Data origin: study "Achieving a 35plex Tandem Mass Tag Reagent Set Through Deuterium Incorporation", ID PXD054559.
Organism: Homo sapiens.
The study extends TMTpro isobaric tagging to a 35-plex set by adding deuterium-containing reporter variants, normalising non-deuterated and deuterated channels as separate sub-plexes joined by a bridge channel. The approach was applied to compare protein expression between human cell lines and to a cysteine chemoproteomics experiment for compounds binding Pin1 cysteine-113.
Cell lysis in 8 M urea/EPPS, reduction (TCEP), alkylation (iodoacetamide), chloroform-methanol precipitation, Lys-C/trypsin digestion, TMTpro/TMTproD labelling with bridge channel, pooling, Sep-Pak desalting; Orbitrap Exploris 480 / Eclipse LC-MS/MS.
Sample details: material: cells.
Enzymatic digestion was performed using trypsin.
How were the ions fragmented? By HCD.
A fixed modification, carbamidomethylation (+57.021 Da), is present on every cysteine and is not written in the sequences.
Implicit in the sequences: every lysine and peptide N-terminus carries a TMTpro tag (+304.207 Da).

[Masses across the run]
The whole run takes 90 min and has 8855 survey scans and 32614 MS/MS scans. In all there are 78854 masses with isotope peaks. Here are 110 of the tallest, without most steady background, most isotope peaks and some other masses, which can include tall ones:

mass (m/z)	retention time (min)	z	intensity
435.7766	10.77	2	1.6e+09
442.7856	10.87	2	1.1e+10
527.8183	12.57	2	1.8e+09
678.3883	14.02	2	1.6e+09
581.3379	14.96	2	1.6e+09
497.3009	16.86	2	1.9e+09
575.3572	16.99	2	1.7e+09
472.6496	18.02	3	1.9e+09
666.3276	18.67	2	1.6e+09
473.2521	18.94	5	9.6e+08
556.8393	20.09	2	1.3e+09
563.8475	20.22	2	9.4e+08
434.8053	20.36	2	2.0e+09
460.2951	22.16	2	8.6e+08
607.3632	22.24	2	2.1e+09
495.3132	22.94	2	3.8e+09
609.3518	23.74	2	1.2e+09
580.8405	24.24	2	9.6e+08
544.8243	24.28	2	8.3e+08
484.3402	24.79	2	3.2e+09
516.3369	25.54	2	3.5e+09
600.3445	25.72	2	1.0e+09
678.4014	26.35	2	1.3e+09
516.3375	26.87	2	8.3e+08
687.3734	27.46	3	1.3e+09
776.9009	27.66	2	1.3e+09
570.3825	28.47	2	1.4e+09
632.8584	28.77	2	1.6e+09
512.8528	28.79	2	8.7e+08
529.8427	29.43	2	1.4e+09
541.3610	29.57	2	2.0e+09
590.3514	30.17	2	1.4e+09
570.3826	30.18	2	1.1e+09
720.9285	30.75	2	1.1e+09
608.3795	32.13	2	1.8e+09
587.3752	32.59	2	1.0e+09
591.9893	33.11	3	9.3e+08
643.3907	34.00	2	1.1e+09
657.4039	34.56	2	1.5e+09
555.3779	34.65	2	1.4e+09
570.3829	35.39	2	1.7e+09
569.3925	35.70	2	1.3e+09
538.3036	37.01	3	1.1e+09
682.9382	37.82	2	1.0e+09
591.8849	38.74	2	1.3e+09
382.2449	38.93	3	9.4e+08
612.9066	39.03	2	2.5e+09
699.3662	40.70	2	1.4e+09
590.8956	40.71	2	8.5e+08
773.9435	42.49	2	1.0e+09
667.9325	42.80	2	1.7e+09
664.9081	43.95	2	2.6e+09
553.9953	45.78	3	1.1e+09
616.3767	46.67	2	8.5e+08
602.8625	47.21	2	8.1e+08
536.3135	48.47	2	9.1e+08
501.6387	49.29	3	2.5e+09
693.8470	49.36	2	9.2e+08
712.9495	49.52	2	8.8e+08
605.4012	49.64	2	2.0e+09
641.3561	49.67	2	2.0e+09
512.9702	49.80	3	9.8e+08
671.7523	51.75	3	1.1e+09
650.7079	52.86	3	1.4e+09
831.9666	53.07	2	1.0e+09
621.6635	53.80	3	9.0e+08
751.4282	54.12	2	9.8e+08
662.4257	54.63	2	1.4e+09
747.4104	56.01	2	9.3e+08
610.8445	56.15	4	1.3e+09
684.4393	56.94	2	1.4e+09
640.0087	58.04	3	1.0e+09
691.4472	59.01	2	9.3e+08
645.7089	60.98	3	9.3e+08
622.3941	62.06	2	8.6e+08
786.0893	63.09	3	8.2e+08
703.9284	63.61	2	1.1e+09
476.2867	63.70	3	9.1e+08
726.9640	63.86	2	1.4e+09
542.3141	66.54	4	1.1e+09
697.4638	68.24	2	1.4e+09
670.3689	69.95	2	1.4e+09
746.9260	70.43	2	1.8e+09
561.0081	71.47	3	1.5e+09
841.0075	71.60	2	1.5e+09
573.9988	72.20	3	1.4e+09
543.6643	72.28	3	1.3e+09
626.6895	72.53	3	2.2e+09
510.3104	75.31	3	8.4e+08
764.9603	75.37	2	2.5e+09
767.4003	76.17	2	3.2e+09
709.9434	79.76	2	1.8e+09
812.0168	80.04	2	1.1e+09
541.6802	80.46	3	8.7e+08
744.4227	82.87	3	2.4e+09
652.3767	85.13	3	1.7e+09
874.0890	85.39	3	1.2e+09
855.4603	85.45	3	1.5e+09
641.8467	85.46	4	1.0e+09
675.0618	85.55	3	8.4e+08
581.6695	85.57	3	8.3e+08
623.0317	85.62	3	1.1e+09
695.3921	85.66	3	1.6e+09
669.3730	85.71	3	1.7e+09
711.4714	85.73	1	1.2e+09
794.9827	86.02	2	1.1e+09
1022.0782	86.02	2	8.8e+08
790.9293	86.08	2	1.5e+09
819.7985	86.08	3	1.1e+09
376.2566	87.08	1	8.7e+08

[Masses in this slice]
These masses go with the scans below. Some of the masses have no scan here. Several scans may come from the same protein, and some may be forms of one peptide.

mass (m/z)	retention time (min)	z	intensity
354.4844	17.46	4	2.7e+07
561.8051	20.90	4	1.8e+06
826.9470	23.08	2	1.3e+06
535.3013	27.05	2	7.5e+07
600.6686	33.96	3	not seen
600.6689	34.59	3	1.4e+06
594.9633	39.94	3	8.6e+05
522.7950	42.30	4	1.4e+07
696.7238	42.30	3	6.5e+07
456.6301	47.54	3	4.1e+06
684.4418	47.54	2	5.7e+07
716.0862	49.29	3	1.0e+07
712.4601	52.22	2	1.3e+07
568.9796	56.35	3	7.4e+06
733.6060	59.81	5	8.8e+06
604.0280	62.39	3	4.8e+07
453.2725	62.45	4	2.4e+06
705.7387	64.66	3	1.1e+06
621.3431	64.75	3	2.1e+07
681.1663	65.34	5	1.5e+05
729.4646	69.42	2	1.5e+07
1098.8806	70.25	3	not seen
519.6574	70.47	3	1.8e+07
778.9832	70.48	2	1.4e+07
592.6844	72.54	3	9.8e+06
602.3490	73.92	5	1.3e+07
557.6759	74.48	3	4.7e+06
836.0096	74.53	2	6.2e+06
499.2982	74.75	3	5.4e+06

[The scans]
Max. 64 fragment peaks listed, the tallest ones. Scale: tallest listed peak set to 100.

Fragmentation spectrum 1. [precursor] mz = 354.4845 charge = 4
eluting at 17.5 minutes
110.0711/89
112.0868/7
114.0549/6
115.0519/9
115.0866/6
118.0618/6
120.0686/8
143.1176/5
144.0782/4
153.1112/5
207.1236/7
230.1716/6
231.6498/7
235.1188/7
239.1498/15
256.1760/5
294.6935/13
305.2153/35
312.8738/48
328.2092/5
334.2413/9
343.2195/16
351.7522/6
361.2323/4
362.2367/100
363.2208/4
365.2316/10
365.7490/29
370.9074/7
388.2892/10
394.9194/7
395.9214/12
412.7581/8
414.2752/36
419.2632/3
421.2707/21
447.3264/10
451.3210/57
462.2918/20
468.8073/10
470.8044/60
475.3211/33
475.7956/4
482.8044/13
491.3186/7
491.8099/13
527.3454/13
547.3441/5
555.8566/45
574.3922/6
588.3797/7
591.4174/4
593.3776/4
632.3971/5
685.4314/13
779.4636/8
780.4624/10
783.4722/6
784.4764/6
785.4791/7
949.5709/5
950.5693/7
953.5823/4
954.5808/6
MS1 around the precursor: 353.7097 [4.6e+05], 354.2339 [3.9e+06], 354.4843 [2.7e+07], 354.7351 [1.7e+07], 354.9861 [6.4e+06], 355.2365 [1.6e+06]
Best match: GLVRPHK (high, 99%)
Protein: Probable ATP-dependent RNA helicase DDX56 (DDX56, Q9NY93)
Fragment matches: imm H = 110.0711, imm R-NH3 = 112.0868, internal PH-CO = 207.1236, internal PH = 235.1188, internal VR = 256.1760, y2^2 = 294.6935, tag ion = 305.2153, a1 = 334.2413, y3^2 = 343.2195, b1 = 362.2367, b4^2 = 365.7490, y4-NH3^2 = 412.7581, b5^2 = 414.2752, y4^2 = 421.2707, a2 = 447.3264, y1 = 451.3210, y5-NH3^2 = 462.2918, y5^2 = 470.8044, b2 = 475.3211, b6^2 = 482.8044, y6^2 = 527.3454, b3 = 574.3922, y2 = 588.3797, y3 = 685.4314

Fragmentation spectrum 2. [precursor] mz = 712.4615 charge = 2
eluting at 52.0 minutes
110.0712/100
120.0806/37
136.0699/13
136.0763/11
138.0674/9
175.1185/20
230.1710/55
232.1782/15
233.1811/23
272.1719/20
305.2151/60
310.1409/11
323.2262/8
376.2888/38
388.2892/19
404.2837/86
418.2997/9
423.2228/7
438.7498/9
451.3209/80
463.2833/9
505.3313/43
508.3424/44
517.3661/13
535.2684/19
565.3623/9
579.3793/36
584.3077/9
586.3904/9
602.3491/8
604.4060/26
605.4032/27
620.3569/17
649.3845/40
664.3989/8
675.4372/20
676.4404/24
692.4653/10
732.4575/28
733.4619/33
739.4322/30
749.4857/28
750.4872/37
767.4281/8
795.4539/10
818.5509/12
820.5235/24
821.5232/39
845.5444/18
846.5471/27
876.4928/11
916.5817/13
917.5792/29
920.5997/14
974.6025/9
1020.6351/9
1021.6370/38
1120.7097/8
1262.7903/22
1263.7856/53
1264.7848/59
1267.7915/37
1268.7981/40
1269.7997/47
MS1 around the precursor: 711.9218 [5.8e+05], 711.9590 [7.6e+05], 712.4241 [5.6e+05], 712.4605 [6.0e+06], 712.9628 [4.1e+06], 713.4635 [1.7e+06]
Best match: VTVAGLAGK (high, 99%)
Protein: Parkinson disease protein 7 (PARK7, Q99497)
Fragment matches: tag ion = 305.2151, a1 = 376.2888, b1 = 404.2837, y1 = 451.3209, b2 = 505.3313, y2 = 508.3424, y3 = 579.3793, b3-H2O = 586.3904, b3 = 604.4060, b4 = 675.4372, y4 = 692.4653, b5 = 732.4575, y5 = 749.4857, y6 = 820.5235, b6 = 845.5444, b7 = 916.5817, y8 = 1020.6351

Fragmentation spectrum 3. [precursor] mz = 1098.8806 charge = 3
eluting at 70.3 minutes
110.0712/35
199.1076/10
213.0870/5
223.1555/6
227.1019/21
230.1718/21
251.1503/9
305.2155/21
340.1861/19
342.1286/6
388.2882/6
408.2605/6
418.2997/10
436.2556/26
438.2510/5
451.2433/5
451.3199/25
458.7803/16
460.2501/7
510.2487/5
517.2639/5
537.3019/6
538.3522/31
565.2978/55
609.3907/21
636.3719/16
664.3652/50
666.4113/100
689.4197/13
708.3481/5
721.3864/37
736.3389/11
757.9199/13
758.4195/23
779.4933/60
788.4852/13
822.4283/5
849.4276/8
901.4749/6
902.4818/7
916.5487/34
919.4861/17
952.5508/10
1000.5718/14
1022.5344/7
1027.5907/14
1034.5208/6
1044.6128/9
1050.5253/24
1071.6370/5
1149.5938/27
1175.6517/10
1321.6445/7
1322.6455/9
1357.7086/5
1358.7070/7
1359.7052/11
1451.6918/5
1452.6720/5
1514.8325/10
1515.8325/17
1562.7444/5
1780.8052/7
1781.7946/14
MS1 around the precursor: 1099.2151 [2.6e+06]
Best match: MEVGPTMVGDEQSDPELMQHLGASK (high, 99%)
Protein: GTP cyclohydrolase 1 feedback regulatory protein (GCHFR, P30047)
Fragment matches: imm H = 110.0712, internal PT = 199.1076, internal DP = 213.0870, internal HL-CO = 223.1555, internal PE = 227.1019, internal HL = 251.1503, tag ion = 305.2155, internal PEL = 340.1861, internal DPE = 342.1286, a1 = 408.2605, b1 = 436.2556, y1 = 451.3199, y6^2 = 458.7803, internal LMQH = 510.2487, a2 = 537.3019, y2 = 538.3522, b2 = 565.2978, y3 = 609.3907, a3 = 636.3719, b3 = 664.3652, y4 = 666.4113, b4 = 721.3864, y11^2 = 757.9199, y11^2 iso1 = 758.4195, y5 = 779.4933, b6-H2O = 901.4749, y6 = 916.5487, b6 = 919.4861, a7 = 1022.5344, y7-NH3 = 1027.5907, y7 = 1044.6128, b7 = 1050.5253, b8 = 1149.5938, y8 = 1175.6517, b10 = 1321.6445, b10 iso1 = 1322.6455, y11 = 1514.8325, y11 iso1 = 1515.8325, b14 = 1780.8052, b14 iso1 = 1781.7946

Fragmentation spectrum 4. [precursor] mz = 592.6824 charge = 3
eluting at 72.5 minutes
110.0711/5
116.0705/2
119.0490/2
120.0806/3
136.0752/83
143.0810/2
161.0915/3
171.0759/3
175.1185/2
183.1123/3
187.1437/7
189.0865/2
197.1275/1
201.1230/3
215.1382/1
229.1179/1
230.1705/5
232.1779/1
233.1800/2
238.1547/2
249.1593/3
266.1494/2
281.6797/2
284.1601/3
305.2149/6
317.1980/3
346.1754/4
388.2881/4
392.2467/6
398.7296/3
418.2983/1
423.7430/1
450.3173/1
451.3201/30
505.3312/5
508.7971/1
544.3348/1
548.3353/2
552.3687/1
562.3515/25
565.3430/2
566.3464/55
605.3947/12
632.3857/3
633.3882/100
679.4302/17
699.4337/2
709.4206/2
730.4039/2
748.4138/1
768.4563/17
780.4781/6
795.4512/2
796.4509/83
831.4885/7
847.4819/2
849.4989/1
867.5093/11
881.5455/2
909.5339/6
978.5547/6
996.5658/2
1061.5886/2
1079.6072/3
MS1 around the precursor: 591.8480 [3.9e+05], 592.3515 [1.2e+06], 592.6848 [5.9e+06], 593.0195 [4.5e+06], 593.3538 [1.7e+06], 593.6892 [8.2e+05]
Best match: SLGAYISTLDK (high, 99%)
Protein: Pyridoxal-dependent decarboxylase domain-containing protein 1 (PDXDC1, Q6P996)
Fragment matches: imm Y = 136.0752, internal ST-CO = 161.0915, internal ST-H2O = 171.0759, internal IS-H2O = 183.1123, internal TL-CO = 187.1437, internal ST = 189.0865, internal TL-H2O = 197.1275, internal IS = 201.1230, internal TL = 215.1382, internal LD = 229.1179, tag ion = 305.2149, b1 = 392.2467, y1 = 451.3201, b2 = 505.3312, y2-H2O = 548.3353, b3 = 562.3515, y2 = 566.3464, a4 = 605.3947, b4 = 633.3882, y3 = 679.4302, a5 = 768.4563, y4 = 780.4781, b5 = 796.4509, y5-H2O = 849.4989, y5 = 867.5093, a6 = 881.5455, b6 = 909.5339, b7-H2O = 978.5547, b7 = 996.5658, b8-H2O = 1079.6072

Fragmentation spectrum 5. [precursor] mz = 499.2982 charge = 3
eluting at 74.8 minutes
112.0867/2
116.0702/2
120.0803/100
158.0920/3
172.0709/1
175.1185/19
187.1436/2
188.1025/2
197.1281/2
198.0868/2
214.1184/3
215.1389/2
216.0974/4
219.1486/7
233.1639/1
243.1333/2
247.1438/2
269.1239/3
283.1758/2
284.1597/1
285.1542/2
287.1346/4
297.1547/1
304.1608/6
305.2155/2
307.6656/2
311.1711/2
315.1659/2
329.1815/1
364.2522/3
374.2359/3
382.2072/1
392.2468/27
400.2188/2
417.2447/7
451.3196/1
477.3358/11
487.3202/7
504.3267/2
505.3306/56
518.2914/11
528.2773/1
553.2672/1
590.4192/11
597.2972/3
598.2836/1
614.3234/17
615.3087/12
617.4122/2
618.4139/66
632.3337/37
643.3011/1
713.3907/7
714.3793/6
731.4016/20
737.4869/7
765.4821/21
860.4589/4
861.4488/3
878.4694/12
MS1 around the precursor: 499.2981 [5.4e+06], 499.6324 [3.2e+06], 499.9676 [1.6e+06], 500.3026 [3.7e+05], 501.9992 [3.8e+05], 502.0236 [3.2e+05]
Best match: SLLFVNTLER (high, 99%)
Protein: Probable ATP-dependent RNA helicase DDX56 (DDX56, Q9NY93)
Fragment matches: imm R-NH3 = 112.0867, imm F = 120.0803, y1-NH3 = 158.0920, y1 = 175.1185, internal TL-CO = 187.1436, internal NT-CO = 188.1025, internal TL-H2O = 197.1281, internal NT-H2O = 198.0868, internal VN = 214.1184, internal TL = 215.1389, internal NT = 216.0974, internal FV-CO = 219.1486, internal LE = 243.1333, internal FV = 247.1438, y2-NH3 = 287.1346, internal VNT-H2O = 297.1547, y2 = 304.1608, tag ion = 305.2155, y5-H2O^2 = 307.6656, internal NTL-H2O = 311.1711, internal VNT = 315.1659, internal NTL = 329.1815, a1 = 364.2522, b1 = 392.2468, y3-NH3 = 400.2188, y3 = 417.2447, a2 = 477.3358, b2-H2O = 487.3202, b2 = 505.3306, y4 = 518.2914, a3 = 590.4192, y5-H2O = 614.3234, y5-NH3 = 615.3087, b3 = 618.4139, y5 = 632.3337, y6-H2O = 713.3907, y6-NH3 = 714.3793, y6 = 731.4016, a4 = 737.4869, b4 = 765.4821, y7-H2O = 860.4589, y7-NH3 = 861.4488, y7 = 878.4694

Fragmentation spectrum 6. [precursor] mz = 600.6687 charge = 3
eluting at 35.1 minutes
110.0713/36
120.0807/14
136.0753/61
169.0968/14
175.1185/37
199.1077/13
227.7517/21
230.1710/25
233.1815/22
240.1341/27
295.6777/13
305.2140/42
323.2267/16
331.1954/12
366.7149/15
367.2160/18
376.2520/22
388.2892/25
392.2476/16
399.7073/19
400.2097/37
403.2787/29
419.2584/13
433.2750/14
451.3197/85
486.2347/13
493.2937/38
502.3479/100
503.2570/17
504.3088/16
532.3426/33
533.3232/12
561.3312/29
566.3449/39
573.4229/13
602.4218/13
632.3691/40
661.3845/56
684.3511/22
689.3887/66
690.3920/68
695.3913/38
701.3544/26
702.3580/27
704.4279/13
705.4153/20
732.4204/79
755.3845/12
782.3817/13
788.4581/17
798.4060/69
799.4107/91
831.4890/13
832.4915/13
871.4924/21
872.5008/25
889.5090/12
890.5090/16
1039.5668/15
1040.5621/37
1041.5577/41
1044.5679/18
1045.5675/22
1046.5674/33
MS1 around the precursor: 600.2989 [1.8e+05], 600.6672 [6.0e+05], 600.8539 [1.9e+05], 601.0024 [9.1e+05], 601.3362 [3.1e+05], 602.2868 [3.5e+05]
Best match: AQGAGVTLPPTPSGSR (high, 99%)
Protein: Pyridoxal-dependent decarboxylase domain-containing protein 1 (PDXDC1, Q6P996)
Fragment matches: y1 = 175.1185, tag ion = 305.2140, b1 = 376.2520, y8^2 = 399.7073, y5-NH3 = 486.2347, y5 = 503.2570, b2 = 504.3088, b3 = 561.3312, b4 = 632.3691, b5 = 689.3887, y7 = 701.3544, b6 = 788.4581, y8 = 798.4060, b7-H2O = 871.4924, b7 = 889.5090

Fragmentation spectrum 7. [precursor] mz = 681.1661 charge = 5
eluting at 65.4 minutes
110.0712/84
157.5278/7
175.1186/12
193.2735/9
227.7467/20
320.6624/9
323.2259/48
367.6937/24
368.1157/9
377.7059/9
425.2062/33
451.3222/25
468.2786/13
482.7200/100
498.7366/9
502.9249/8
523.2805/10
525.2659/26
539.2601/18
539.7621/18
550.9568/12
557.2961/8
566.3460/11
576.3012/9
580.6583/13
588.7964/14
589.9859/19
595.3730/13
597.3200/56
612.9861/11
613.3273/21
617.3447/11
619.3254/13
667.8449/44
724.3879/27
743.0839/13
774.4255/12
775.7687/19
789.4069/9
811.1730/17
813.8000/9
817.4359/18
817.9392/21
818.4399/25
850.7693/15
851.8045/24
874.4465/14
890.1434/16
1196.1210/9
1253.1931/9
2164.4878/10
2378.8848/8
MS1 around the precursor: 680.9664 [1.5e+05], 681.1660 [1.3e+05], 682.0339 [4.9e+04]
Best match: no confident match

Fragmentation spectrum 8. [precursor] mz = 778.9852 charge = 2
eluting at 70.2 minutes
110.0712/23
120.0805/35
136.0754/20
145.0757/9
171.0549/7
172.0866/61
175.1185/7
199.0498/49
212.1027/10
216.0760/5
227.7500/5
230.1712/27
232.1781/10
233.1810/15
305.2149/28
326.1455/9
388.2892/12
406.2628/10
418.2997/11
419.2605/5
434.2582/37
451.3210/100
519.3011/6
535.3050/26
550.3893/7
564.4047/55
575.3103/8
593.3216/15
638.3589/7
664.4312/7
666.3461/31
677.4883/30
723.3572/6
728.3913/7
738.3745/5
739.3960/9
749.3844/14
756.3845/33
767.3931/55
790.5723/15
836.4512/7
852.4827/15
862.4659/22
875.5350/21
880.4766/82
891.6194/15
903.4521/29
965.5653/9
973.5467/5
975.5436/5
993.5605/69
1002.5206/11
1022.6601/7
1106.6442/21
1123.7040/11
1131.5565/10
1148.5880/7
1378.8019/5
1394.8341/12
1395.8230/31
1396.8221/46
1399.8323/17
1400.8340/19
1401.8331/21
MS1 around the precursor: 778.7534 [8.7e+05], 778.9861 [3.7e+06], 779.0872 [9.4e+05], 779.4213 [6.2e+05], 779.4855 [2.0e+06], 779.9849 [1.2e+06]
Best match: ETMTLILK (high, 99%)
Protein: Ribosomal protein S6 kinase alpha-1 (RPS6KA1, Q15418)
Fragment matches: tag ion = 305.2149, a1 = 406.2628, b1 = 434.2582, y1 = 451.3210, b2 = 535.3050, y2 = 564.4047, b3 = 666.3461, y3 = 677.4883, a4 = 739.3960, b4-H2O = 749.3844, b4 = 767.3931, y4 = 790.5723, a5 = 852.4827, b5-H2O = 862.4659, b5 = 880.4766, y5 = 891.6194, a6 = 965.5653, b6-H2O = 975.5436, b6 = 993.5605, y6 = 1022.6601, b7 = 1106.6442, y7 = 1123.7040

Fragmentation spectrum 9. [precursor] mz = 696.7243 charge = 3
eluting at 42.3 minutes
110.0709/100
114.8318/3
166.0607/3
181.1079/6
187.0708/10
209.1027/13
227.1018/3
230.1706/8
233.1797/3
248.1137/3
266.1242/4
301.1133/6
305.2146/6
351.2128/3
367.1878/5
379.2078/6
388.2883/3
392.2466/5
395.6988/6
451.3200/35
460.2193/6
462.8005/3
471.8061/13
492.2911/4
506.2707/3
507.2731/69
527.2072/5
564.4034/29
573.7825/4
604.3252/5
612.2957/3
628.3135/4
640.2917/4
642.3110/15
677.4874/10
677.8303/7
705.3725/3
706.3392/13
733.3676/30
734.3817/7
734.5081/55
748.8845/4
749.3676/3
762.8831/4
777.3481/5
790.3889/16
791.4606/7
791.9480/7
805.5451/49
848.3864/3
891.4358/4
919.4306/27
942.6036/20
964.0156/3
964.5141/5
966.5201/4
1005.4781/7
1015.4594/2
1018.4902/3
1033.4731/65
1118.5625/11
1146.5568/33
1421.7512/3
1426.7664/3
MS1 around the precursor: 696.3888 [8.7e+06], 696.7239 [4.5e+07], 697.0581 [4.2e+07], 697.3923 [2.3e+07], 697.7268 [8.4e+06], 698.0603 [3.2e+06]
Best match: SDPEGENIHAGLLK (high, 99%)
Protein: Pyridoxal-dependent decarboxylase domain-containing protein 1 (PDXDC1, Q6P996)
Fragment matches: imm H = 110.0709, internal HA-CO = 181.1079, internal EG = 187.0708, internal HA = 209.1027, internal PE = 227.1018, internal HAG = 266.1242, internal GEN = 301.1133, tag ion = 305.2146, internal IHAG = 379.2078, b1 = 392.2466, y1 = 451.3200, y6^2 = 471.8061, b2 = 507.2731, internal PEGEN = 527.2072, y2 = 564.4034, b3 = 604.3252, internal PEGENI = 640.2917, b9^2 = 642.3110, y3 = 677.4874, b10^2 = 677.8303, a4 = 705.3725, b11^2 = 706.3392, b4 = 733.3676, y4 = 734.5081, b12^2 = 762.8831, b5 = 790.3889, y5 = 805.5451, a6 = 891.4358, b6 = 919.4306, y6 = 942.6036, a7 = 1005.4781, b7-H2O = 1015.4594, b7 = 1033.4731, a8 = 1118.5625, b8 = 1146.5568

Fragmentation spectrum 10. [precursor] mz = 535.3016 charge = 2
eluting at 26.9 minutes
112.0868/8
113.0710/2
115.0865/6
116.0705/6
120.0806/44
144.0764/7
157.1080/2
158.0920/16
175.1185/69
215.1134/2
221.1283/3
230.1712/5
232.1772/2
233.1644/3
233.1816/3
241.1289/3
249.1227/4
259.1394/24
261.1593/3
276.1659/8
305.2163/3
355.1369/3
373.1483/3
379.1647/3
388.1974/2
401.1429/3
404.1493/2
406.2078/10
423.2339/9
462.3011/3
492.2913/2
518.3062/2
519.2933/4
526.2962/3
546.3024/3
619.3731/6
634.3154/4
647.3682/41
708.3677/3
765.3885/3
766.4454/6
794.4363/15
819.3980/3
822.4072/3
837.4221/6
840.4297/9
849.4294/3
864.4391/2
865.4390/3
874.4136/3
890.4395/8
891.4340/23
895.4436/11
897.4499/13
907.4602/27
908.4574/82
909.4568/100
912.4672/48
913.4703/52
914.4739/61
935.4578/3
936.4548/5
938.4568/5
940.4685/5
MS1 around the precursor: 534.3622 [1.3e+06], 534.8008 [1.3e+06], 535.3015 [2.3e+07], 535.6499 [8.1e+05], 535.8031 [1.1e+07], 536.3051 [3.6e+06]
Best match: GGDLFTR (fairly high, 95%)
Protein: Ribosomal protein S6 kinase alpha-1 (RPS6KA1, Q15418) (or a close relative)
Fragment matches: imm R-NH3 = 112.0868, imm F = 120.0806, y1-H2O = 157.1080, y1-NH3 = 158.0920, y1 = 175.1185, y2-NH3 = 259.1394, y2 = 276.1659, tag ion = 305.2163, y3-NH3 = 406.2078, y3 = 423.2339, y4-H2O = 518.3062, y4-NH3 = 519.2933, parent-H2O^2 = 526.2962, a4 = 619.3731, y5-NH3 = 634.3154, b4 = 647.3682, y6 = 708.3677, a5 = 766.4454, b5 = 794.4363

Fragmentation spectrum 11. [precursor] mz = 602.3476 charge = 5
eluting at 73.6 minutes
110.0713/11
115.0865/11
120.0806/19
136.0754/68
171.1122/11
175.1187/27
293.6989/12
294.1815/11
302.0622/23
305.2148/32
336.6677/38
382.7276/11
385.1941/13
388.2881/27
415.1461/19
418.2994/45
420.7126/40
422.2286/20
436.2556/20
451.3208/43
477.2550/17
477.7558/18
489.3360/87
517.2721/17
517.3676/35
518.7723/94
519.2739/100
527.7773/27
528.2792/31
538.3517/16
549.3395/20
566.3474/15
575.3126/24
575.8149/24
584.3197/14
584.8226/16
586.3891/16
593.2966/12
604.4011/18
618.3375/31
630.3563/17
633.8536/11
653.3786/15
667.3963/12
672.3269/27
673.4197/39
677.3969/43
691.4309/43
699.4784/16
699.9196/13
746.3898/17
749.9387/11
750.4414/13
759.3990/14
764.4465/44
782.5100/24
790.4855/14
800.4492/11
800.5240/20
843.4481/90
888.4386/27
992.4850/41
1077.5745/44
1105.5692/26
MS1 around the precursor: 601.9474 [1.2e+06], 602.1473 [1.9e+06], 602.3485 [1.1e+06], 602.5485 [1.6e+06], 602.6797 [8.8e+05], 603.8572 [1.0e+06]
Best match: HDDPALTLVAGLTSNKPTDK picked at isotope +2 (fairly high, 95%)
Protein: Pyridoxal-dependent decarboxylase domain-containing protein 1 (PDXDC1, Q6P996)
Fragment matches: imm H = 110.0713, tag ion = 305.2148, b3^2 = 336.6677, y4^2 = 382.7276, b4^2 = 385.1941, b5^2 = 420.7126, y1 = 451.3208, b6^2 = 477.2550, b6^2 iso1 = 477.7558, b7-H2O^2 = 518.7723, b7-H2O^2 iso1 = 519.2739, b7^2 = 527.7773, b7^2 iso1 = 528.2792, y2 = 566.3474, b8-H2O^2 = 575.3126, b8-H2O^2 iso1 = 575.8149, b8^2 = 584.3197, b8^2 iso1 = 584.8226, b9^2 = 633.8536, y3 = 667.3963, b3 = 672.3269, y8^2 = 749.9387, y8^2 iso1 = 750.4414, y4 = 764.4465

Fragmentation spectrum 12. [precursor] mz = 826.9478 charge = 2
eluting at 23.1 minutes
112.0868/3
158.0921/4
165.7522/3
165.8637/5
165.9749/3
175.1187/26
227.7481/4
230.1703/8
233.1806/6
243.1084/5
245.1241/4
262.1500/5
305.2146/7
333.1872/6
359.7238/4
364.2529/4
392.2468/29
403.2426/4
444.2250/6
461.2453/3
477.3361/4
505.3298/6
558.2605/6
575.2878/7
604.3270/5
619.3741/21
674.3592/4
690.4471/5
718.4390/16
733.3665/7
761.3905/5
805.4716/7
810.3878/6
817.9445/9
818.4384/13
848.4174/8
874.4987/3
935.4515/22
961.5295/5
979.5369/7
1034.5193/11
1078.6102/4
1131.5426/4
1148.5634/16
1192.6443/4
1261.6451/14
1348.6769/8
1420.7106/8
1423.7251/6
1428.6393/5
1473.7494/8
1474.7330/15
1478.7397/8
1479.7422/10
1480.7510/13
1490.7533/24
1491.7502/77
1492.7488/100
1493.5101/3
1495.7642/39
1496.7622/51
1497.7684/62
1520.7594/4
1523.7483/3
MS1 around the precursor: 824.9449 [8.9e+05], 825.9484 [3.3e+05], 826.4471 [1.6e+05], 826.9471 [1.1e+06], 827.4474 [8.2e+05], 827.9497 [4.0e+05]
Best match: SLNVSSSVNQASR (high, 99%)
Protein: E3 ubiquitin-protein ligase HERC2 (HERC2, O95714)
Fragment matches: imm R-NH3 = 112.0868, y1-NH3 = 158.0921, y1 = 175.1187, y2-NH3 = 245.1241, y2 = 262.1500, tag ion = 305.2146, y3 = 333.1872, a1 = 364.2529, b1 = 392.2468, y4 = 461.2453, a2 = 477.3361, b2 = 505.3298, y5-NH3 = 558.2605, y5 = 575.2878, b3 = 619.3741, y6 = 674.3592, a4 = 690.4471, b4 = 718.4390, y7 = 761.3905, b5 = 805.4716, parent-H2O^2 = 817.9445, parent-NH3^2 = 818.4384, y8 = 848.4174, b6-H2O = 874.4987, y9 = 935.4515, b7-H2O = 961.5295, b7 = 979.5369, y10 = 1034.5193, b8 = 1078.6102, y11-NH3 = 1131.5426, y11 = 1148.5634, b9 = 1192.6443, y12 = 1261.6451

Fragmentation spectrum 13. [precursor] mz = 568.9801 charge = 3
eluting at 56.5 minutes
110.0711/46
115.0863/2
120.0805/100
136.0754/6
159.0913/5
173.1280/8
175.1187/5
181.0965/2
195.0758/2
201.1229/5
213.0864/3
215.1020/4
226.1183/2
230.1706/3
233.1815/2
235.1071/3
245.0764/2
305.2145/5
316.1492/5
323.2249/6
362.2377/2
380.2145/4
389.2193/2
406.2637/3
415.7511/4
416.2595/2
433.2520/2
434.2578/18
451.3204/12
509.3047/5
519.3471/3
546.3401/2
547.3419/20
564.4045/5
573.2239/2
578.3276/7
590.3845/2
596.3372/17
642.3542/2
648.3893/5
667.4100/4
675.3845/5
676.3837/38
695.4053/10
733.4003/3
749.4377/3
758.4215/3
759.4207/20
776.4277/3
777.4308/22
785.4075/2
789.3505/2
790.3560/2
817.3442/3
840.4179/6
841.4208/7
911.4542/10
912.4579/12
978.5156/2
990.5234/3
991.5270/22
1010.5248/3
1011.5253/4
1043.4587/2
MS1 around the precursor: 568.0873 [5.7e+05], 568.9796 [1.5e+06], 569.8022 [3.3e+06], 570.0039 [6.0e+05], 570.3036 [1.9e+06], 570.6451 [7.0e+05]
Best match: GFSVVADT[Dehydrated]PELQR (low, 60%); else GFSVVAD[Dehydrated]TPELQR (very low, 25%)
Protein: LIM and SH3 domain protein 1 (LASP1, Q14847)
Fragment matches for the leading candidate: imm F = 120.0805, y1 = 175.1187, tag ion = 305.2145, b1 = 362.2377, y3 = 416.2595, b2 = 509.3047, b3-H2O = 578.3276, b3 = 596.3372, y5 = 642.3542, a4 = 667.4100, b4 = 695.4053, y7 = 840.4179, y7 iso1 = 841.4208, y8 = 911.4542, y9 = 1010.5248

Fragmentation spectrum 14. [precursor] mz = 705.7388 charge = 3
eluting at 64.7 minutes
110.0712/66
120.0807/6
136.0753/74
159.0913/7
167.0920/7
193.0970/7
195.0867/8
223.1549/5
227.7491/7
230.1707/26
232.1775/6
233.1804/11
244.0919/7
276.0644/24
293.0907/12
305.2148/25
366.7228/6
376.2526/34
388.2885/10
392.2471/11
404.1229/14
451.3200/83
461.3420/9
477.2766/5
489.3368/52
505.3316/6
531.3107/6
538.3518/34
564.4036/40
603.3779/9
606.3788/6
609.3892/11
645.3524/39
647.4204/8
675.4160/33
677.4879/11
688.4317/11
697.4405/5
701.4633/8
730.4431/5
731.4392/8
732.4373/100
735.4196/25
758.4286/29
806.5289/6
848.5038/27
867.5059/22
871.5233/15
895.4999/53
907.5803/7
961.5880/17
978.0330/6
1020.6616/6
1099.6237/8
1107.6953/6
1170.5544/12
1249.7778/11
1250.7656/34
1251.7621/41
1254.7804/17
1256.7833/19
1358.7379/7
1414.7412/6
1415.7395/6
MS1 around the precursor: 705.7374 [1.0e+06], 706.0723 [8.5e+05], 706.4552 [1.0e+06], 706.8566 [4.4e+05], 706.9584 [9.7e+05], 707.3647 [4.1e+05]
Best match: PENILLDEEGHIK (high, 99%)
Protein: Ribosomal protein S6 kinase alpha-1 (RPS6KA1, Q15418) (or a close relative)
Fragment matches: imm H = 110.0712, tag ion = 305.2148, y1 = 451.3200, b2 = 531.3107, y2 = 564.4036, b3 = 645.3524, y3 = 701.4633, a4 = 730.4431, b4 = 758.4286, b5 = 871.5233, b7 = 1099.6237, b10 = 1414.7412, b10 iso1 = 1415.7395

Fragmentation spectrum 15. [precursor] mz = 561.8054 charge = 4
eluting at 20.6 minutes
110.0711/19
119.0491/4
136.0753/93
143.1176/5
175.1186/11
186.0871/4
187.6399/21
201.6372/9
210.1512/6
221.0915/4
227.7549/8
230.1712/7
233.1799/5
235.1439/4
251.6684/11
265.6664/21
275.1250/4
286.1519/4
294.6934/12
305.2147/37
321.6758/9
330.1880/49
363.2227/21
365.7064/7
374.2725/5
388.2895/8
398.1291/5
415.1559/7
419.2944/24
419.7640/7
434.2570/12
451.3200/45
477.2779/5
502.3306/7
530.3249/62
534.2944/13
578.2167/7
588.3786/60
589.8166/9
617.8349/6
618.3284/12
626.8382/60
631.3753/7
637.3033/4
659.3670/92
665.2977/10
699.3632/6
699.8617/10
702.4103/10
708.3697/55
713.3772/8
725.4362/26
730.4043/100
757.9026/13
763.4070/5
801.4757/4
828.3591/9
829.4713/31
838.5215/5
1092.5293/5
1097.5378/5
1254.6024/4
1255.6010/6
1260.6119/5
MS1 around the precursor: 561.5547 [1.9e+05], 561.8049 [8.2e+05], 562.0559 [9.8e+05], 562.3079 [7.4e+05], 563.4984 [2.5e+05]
Best match: PQEAVYGQNDIHHK (high, 99%)
Protein: Ras GTPase-activating protein-binding protein 2 (G3BP2, Q9UN86)
Fragment matches: imm H = 110.0711, imm Y = 136.0753, internal GQ = 186.0871, internal YG = 221.0915, internal HH = 275.1250, y2^2 = 294.6934, tag ion = 305.2147, y3^2 = 363.2227, a1 = 374.2725, internal GQND = 415.1559, y4^2 = 419.7640, y1 = 451.3200, y5^2 = 477.2779, a2 = 502.3306, b2 = 530.3249, y6^2 = 534.2944, y2 = 588.3786, y7-NH3^2 = 589.8166, y8-H2O^2 = 617.8349, y8-NH3^2 = 618.3284, y8^2 = 626.8382, a3 = 631.3753, b3 = 659.3670, y9-H2O^2 = 699.3632, y9-NH3^2 = 699.8617, a4 = 702.4103, y9^2 = 708.3697, b4-NH3 = 713.3772, y3 = 725.4362, b4 = 730.4043, y10^2 = 757.9026, a5 = 801.4757, b5 = 829.4713, y4 = 838.5215

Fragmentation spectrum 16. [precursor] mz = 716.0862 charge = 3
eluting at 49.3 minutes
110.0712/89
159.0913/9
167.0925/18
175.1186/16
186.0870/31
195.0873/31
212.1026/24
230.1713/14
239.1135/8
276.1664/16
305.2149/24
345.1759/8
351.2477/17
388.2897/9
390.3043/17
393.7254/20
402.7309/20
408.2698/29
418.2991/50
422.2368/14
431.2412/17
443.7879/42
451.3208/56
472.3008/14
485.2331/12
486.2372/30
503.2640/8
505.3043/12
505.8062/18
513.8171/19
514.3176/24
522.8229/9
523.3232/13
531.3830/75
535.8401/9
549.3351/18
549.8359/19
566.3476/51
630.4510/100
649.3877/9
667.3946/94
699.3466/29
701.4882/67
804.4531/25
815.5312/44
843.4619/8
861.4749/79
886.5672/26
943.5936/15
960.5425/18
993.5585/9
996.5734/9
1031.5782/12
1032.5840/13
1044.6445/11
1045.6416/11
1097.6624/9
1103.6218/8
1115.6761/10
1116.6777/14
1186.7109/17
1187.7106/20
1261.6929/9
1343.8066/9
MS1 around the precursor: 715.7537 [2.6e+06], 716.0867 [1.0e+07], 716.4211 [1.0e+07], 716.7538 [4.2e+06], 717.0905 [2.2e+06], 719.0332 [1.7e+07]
Best match: LLVANAGTAAVGHTDK (high, 99%)
Protein: Pyridoxal-dependent decarboxylase domain-containing protein 1 (PDXDC1, Q6P996) (or a close relative)
Fragment matches: imm H = 110.0712, internal GH-CO = 167.0925, internal AN = 186.0870, internal GH = 195.0873, internal HT = 239.1135, tag ion = 305.2149, a1 = 390.3043, y4-H2O^2 = 393.7254, y4^2 = 402.7309, b1 = 418.2991, y5-H2O^2 = 422.2368, y5^2 = 431.2412, y1 = 451.3208, b2 = 531.3830, y2 = 566.3476, b3 = 630.4510, y3-H2O = 649.3877, y3 = 667.3946, b4 = 701.4882, y4 = 804.4531, b5 = 815.5312, y5-H2O = 843.4619, y5 = 861.4749, b6 = 886.5672, b7 = 943.5936, y6 = 960.5425, y7 = 1031.5782, y7 iso1 = 1032.5840, b8 = 1044.6445, b8 iso1 = 1045.6416, b9-H2O = 1097.6624, b9 = 1115.6761, b10 = 1186.7109, b10 iso1 = 1187.7106

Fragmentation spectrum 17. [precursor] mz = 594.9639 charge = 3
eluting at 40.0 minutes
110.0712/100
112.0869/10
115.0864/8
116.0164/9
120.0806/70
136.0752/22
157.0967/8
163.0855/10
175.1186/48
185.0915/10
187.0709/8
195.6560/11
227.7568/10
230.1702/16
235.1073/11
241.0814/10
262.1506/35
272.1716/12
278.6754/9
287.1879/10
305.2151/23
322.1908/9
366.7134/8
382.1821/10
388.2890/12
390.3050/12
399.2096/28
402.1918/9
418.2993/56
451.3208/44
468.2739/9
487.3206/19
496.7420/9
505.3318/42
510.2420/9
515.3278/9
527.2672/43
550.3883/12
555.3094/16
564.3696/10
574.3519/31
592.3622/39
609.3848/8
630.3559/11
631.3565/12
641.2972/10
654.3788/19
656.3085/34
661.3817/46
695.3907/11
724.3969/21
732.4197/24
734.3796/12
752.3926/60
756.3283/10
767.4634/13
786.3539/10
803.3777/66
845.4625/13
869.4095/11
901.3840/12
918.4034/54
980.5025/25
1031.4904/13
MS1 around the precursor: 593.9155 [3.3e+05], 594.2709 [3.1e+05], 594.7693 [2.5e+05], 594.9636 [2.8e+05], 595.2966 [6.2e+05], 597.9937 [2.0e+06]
Best match: ISSCLDFEQHSR (high, 99%)
Protein: E3 ubiquitin-protein ligase HERC2 (HERC2, O95714)
Fragment matches: imm H = 110.0712, imm R-NH3 = 112.0869, imm F = 120.0806, y1 = 175.1186, y2 = 262.1506, tag ion = 305.2151, y3-NH3 = 382.1821, a1 = 390.3050, y3 = 399.2096, y6^2 = 402.1918, b1 = 418.2993, b2-H2O = 487.3206, b2 = 505.3318, y4-NH3 = 510.2420, y4 = 527.2672, a3 = 564.3696, b3-H2O = 574.3519, b3 = 592.3622, y5 = 656.3085, a4 = 724.3969, b4-H2O = 734.3796, b4 = 752.3926, y6-NH3 = 786.3539, y6 = 803.3777, y7-NH3 = 901.3840, y7 = 918.4034, b6 = 980.5025, y8 = 1031.4904

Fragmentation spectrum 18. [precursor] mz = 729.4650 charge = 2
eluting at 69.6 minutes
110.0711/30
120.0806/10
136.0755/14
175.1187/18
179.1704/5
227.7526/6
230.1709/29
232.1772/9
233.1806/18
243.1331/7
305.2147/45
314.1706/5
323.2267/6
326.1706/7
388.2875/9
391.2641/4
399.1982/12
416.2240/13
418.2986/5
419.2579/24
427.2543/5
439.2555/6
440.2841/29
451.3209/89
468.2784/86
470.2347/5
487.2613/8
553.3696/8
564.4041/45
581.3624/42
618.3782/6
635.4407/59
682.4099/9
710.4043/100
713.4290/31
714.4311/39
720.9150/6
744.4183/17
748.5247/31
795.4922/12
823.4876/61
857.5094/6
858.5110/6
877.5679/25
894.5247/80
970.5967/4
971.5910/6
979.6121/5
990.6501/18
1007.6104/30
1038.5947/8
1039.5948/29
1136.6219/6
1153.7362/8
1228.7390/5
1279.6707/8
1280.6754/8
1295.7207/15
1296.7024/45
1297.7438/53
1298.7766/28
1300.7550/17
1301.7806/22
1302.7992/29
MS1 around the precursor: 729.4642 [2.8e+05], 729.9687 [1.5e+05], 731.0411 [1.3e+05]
Best match: YIEIAIK (high, 99%)
Protein: E3 ubiquitin-protein ligase HERC2 (HERC2, O95714)
Fragment matches: imm Y = 136.0755, internal IE = 243.1331, tag ion = 305.2147, internal EIA = 314.1706, internal IEIA = 427.2543, a1 = 440.2841, y1 = 451.3209, b1 = 468.2784, a2 = 553.3696, y2 = 564.4041, b2 = 581.3624, y3 = 635.4407, a3 = 682.4099, b3 = 710.4043, y4 = 748.5247, a4 = 795.4922, b4 = 823.4876, y5 = 877.5679, b5 = 894.5247, a6 = 979.6121, y6 = 990.6501, b6 = 1007.6104

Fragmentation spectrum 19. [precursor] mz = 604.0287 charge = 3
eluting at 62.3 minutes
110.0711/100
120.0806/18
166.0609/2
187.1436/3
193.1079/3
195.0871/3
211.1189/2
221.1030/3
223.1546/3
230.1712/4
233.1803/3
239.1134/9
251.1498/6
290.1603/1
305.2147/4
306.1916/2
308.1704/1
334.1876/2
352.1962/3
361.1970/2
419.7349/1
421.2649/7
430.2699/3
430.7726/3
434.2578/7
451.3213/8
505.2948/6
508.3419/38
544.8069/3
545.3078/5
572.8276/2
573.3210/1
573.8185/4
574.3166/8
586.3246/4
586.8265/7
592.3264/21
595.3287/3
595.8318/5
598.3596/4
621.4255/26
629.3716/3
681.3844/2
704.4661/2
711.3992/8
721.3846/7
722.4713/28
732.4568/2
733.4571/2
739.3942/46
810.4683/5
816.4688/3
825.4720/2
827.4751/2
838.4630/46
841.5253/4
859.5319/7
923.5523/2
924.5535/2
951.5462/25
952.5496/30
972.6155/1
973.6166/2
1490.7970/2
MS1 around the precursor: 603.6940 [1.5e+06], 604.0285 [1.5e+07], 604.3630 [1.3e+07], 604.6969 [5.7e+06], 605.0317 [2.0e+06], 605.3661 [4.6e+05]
Best match: EASFVLHTIGK (high, 99%)
Protein: Ribosomal protein S6 kinase alpha-1 (RPS6KA1, Q15418)
Fragment matches: imm H = 110.0711, imm F = 120.0806, internal HT-CO = 211.1189, internal HT-H2O = 221.1030, internal LH-CO = 223.1546, internal HT = 239.1134, internal LH = 251.1498, tag ion = 305.2147, internal LHT-H2O = 334.1876, internal LHT = 352.1962, y5-H2O^2 = 421.2649, y5^2 = 430.2699, y5^2 iso1 = 430.7726, b1 = 434.2578, y1 = 451.3213, b2 = 505.2948, y2 = 508.3419, b7^2 = 544.8069, b3-H2O = 574.3166, b8-H2O^2 = 586.3246, b3 = 592.3264, b8^2 = 595.3287, parent-NH3^3 = 598.3596, y3 = 621.4255, y4-H2O = 704.4661, a4 = 711.3992, b4-H2O = 721.3846, y4 = 722.4713, b4 = 739.3942, a5 = 810.4683, b5 = 838.4630, y5-H2O = 841.5253, y5 = 859.5319, a6 = 923.5523, a6 iso1 = 924.5535, b6 = 951.5462, b6 iso1 = 952.5496, y6 = 972.6155

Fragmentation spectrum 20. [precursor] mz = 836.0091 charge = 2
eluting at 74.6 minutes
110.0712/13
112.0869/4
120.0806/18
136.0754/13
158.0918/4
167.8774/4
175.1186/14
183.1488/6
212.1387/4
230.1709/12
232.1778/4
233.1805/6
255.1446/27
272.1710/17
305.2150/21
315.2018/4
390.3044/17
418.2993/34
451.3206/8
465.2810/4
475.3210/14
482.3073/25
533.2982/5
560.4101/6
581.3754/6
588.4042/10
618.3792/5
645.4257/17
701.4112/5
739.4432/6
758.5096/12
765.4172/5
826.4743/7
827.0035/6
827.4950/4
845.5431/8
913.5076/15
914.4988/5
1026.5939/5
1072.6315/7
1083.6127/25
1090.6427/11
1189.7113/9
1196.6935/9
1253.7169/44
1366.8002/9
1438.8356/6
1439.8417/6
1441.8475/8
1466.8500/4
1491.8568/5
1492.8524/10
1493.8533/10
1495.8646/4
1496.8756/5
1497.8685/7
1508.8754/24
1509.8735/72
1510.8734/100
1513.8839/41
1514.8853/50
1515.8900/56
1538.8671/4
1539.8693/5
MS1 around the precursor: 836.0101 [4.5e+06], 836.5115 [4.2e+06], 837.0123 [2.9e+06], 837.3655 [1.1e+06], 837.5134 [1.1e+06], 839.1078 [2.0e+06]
Best match: LGLGISSGTVPIPR (high, 99%)
Protein: E3 ubiquitin-protein ligase HERC2 (HERC2, O95714)
Fragment matches: imm R-NH3 = 112.0869, y1-NH3 = 158.0918, y1 = 175.1186, y2-NH3 = 255.1446, y2 = 272.1710, tag ion = 305.2150, a1 = 390.3044, b1 = 418.2993, y4-NH3 = 465.2810, b2 = 475.3210, y4 = 482.3073, y11-H2O^2 = 533.2982, a3 = 560.4101, y5 = 581.3754, b3 = 588.4042, b4 = 645.4257, y7 = 739.4432, b5 = 758.5096, y8 = 826.4743, parent-H2O^2 = 827.0035, parent-NH3^2 = 827.4950, b6 = 845.5431, y9 = 913.5076, y10 = 1026.5939, b9-H2O = 1072.6315, y11 = 1083.6127, b9 = 1090.6427, b10 = 1189.7113, y12 = 1196.6935, y13 = 1253.7169, b13 = 1496.8756, b13 iso1 = 1497.8685

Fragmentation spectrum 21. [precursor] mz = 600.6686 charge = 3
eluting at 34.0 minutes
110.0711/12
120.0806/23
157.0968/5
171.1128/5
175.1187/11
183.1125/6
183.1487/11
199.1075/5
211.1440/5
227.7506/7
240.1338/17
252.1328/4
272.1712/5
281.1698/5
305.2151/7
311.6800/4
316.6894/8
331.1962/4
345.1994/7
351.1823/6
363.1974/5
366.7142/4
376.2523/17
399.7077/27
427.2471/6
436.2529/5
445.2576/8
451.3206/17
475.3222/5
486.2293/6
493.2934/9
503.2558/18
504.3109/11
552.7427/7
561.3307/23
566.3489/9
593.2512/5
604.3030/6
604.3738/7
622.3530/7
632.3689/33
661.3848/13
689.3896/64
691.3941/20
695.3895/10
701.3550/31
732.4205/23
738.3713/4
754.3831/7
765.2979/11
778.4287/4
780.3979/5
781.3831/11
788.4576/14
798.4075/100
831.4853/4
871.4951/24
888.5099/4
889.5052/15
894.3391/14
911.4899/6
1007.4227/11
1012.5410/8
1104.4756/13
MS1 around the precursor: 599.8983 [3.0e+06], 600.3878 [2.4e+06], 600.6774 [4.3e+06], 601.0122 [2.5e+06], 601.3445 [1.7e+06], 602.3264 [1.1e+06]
The same precursor as scan 6. The peaks in common include that scan's b5, b6, b7, y1, y5, y7, y8 and y8^2.
Best match: AQGAGVTLPPTPSGSR (high, 99%)
Protein: Pyridoxal-dependent decarboxylase domain-containing protein 1 (PDXDC1, Q6P996)
Fragment matches: internal GV = 157.0968, internal PT-CO = 171.1128, y1 = 175.1187, internal LP-CO = 183.1487, internal PT = 199.1075, internal LP = 211.1440, y5^2 = 252.1328, tag ion = 305.2151, y7^2 = 351.1823, b1 = 376.2523, y8^2 = 399.7077, y5-NH3 = 486.2293, y5 = 503.2558, b2 = 504.3109, b3 = 561.3307, y6 = 604.3030, a4 = 604.3738, b4 = 632.3689, b5 = 689.3896, y7 = 701.3550, y8-H2O = 780.3979, y8-NH3 = 781.3831, b6 = 788.4576, y8 = 798.4075, b7-H2O = 871.4951, b7 = 889.5052, y9 = 911.4899, y10 = 1012.5410

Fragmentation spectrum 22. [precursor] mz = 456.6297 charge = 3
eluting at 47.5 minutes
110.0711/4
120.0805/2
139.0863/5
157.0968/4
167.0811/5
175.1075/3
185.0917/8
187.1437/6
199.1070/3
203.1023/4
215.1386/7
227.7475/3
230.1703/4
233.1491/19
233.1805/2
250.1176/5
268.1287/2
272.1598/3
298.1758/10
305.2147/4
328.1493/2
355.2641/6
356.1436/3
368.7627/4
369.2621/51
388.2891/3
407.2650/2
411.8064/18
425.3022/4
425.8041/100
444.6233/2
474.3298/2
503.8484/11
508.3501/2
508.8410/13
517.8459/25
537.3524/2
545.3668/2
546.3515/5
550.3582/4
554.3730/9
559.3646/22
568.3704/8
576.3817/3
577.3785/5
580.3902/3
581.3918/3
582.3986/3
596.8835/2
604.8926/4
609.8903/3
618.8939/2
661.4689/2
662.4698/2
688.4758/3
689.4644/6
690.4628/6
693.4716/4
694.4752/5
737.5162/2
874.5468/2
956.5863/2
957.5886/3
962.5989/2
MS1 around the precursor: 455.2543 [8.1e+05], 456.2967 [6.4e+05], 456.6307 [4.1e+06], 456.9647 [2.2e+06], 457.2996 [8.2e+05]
Best match: KLPSTTL (high, 99%)
Protein: Ribosomal protein S6 kinase alpha-1 (RPS6KA1, Q15418)
Fragment matches: internal PS-CO = 157.0968, internal PS-H2O = 167.0811, internal TT-CO = 175.1075, internal PS = 185.0917, internal TT = 203.1023, y2-H2O = 215.1386, y2 = 233.1491, internal LPS = 298.1758, tag ion = 305.2147, b1^2 = 369.2621, b2^2 = 425.8041, b3^2 = 474.3298, b4-H2O^2 = 508.8410, b4^2 = 517.8459, b5-H2O^2 = 559.3646, b5^2 = 568.3704, b6-H2O^2 = 609.8903, b6^2 = 618.8939, b1 = 737.5162

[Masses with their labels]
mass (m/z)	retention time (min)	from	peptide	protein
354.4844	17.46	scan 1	GLVRPHK	DDX56
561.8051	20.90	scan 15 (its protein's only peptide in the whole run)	PQEAVYGQNDIHHK	G3BP2 (rests on one peptide)
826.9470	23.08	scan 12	SLNVSSSVNQASR	HERC2
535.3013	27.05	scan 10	GGDLFTR	RPS6KA1 (or a close relative)
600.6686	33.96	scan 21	AQGAGVTLPPTPSGSR	PDXDC1
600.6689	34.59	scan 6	AQGAGVTLPPTPSGSR	PDXDC1
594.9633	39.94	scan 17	ISSCLDFEQHSR	HERC2
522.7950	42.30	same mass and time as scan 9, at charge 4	SDPEGENIHAGLLK	PDXDC1
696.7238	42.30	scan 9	SDPEGENIHAGLLK	PDXDC1
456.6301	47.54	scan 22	KLPSTTL	RPS6KA1
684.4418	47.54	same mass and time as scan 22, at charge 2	KLPSTTL	RPS6KA1
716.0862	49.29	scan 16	LLVANAGTAAVGHTDK	PDXDC1 (or a close relative)
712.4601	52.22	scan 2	VTVAGLAGK	PARK7
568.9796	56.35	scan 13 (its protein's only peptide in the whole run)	GFSVVADT[Dehydrated]PELQR (site uncertain)	LASP1 (rests on one peptide)
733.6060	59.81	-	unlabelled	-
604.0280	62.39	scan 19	EASFVLHTIGK	RPS6KA1
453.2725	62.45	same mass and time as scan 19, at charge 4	EASFVLHTIGK	RPS6KA1
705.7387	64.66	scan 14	PENILLDEEGHIK	RPS6KA1 (or a close relative)
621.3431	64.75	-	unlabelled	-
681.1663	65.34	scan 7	unlabelled	-
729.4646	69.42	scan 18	YIEIAIK	HERC2
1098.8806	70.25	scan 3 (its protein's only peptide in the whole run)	MEVGPTMVGDEQSDPELMQHLGASK	GCHFR (rests on one peptide)
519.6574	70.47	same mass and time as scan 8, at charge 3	ETMTLILK	RPS6KA1
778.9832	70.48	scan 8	ETMTLILK	RPS6KA1
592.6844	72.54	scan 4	SLGAYISTLDK	PDXDC1
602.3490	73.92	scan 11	HDDPALTLVAGLTSNKPTDK picked at isotope +2	PDXDC1
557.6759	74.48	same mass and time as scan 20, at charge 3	LGLGISSGTVPIPR	HERC2
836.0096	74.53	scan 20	LGLGISSGTVPIPR	HERC2
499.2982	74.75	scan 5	SLLFVNTLER	DDX56

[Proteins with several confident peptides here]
- Scans 1 and 5: 2 peptides of Probable ATP-dependent RNA helicase DDX56 (DDX56, Q9NY93). These scans cover residues 261-270 and 503-509 of its 547 residues.
- Scans 4, 6, 9, 11, 16 and 21: 5 peptides of Pyridoxal-dependent decarboxylase domain-containing protein 1 (PDXDC1, Q6P996). These scans cover residues 97-107, 237-252, 316-335, 537-550 and 681-696 of its 788 residues. 1 of the peptides could also come from a close relative.
- Scans 8, 10, 14, 19 and 22: 5 peptides of Ribosomal protein S6 kinase alpha-1 (RPS6KA1, Q15418). These scans cover residues 146-152, 190-202, 269-276, 511-521 and 729-735 of its 735 residues. 2 of the peptides could also come from a close relative.
- Scans 12, 17, 18 and 20: 4 peptides of E3 ubiquitin-protein ligase HERC2 (HERC2, O95714). These scans cover residues 1034-1045, 2788-2800, 2887-2893 and 3024-3037 of its 4834 residues.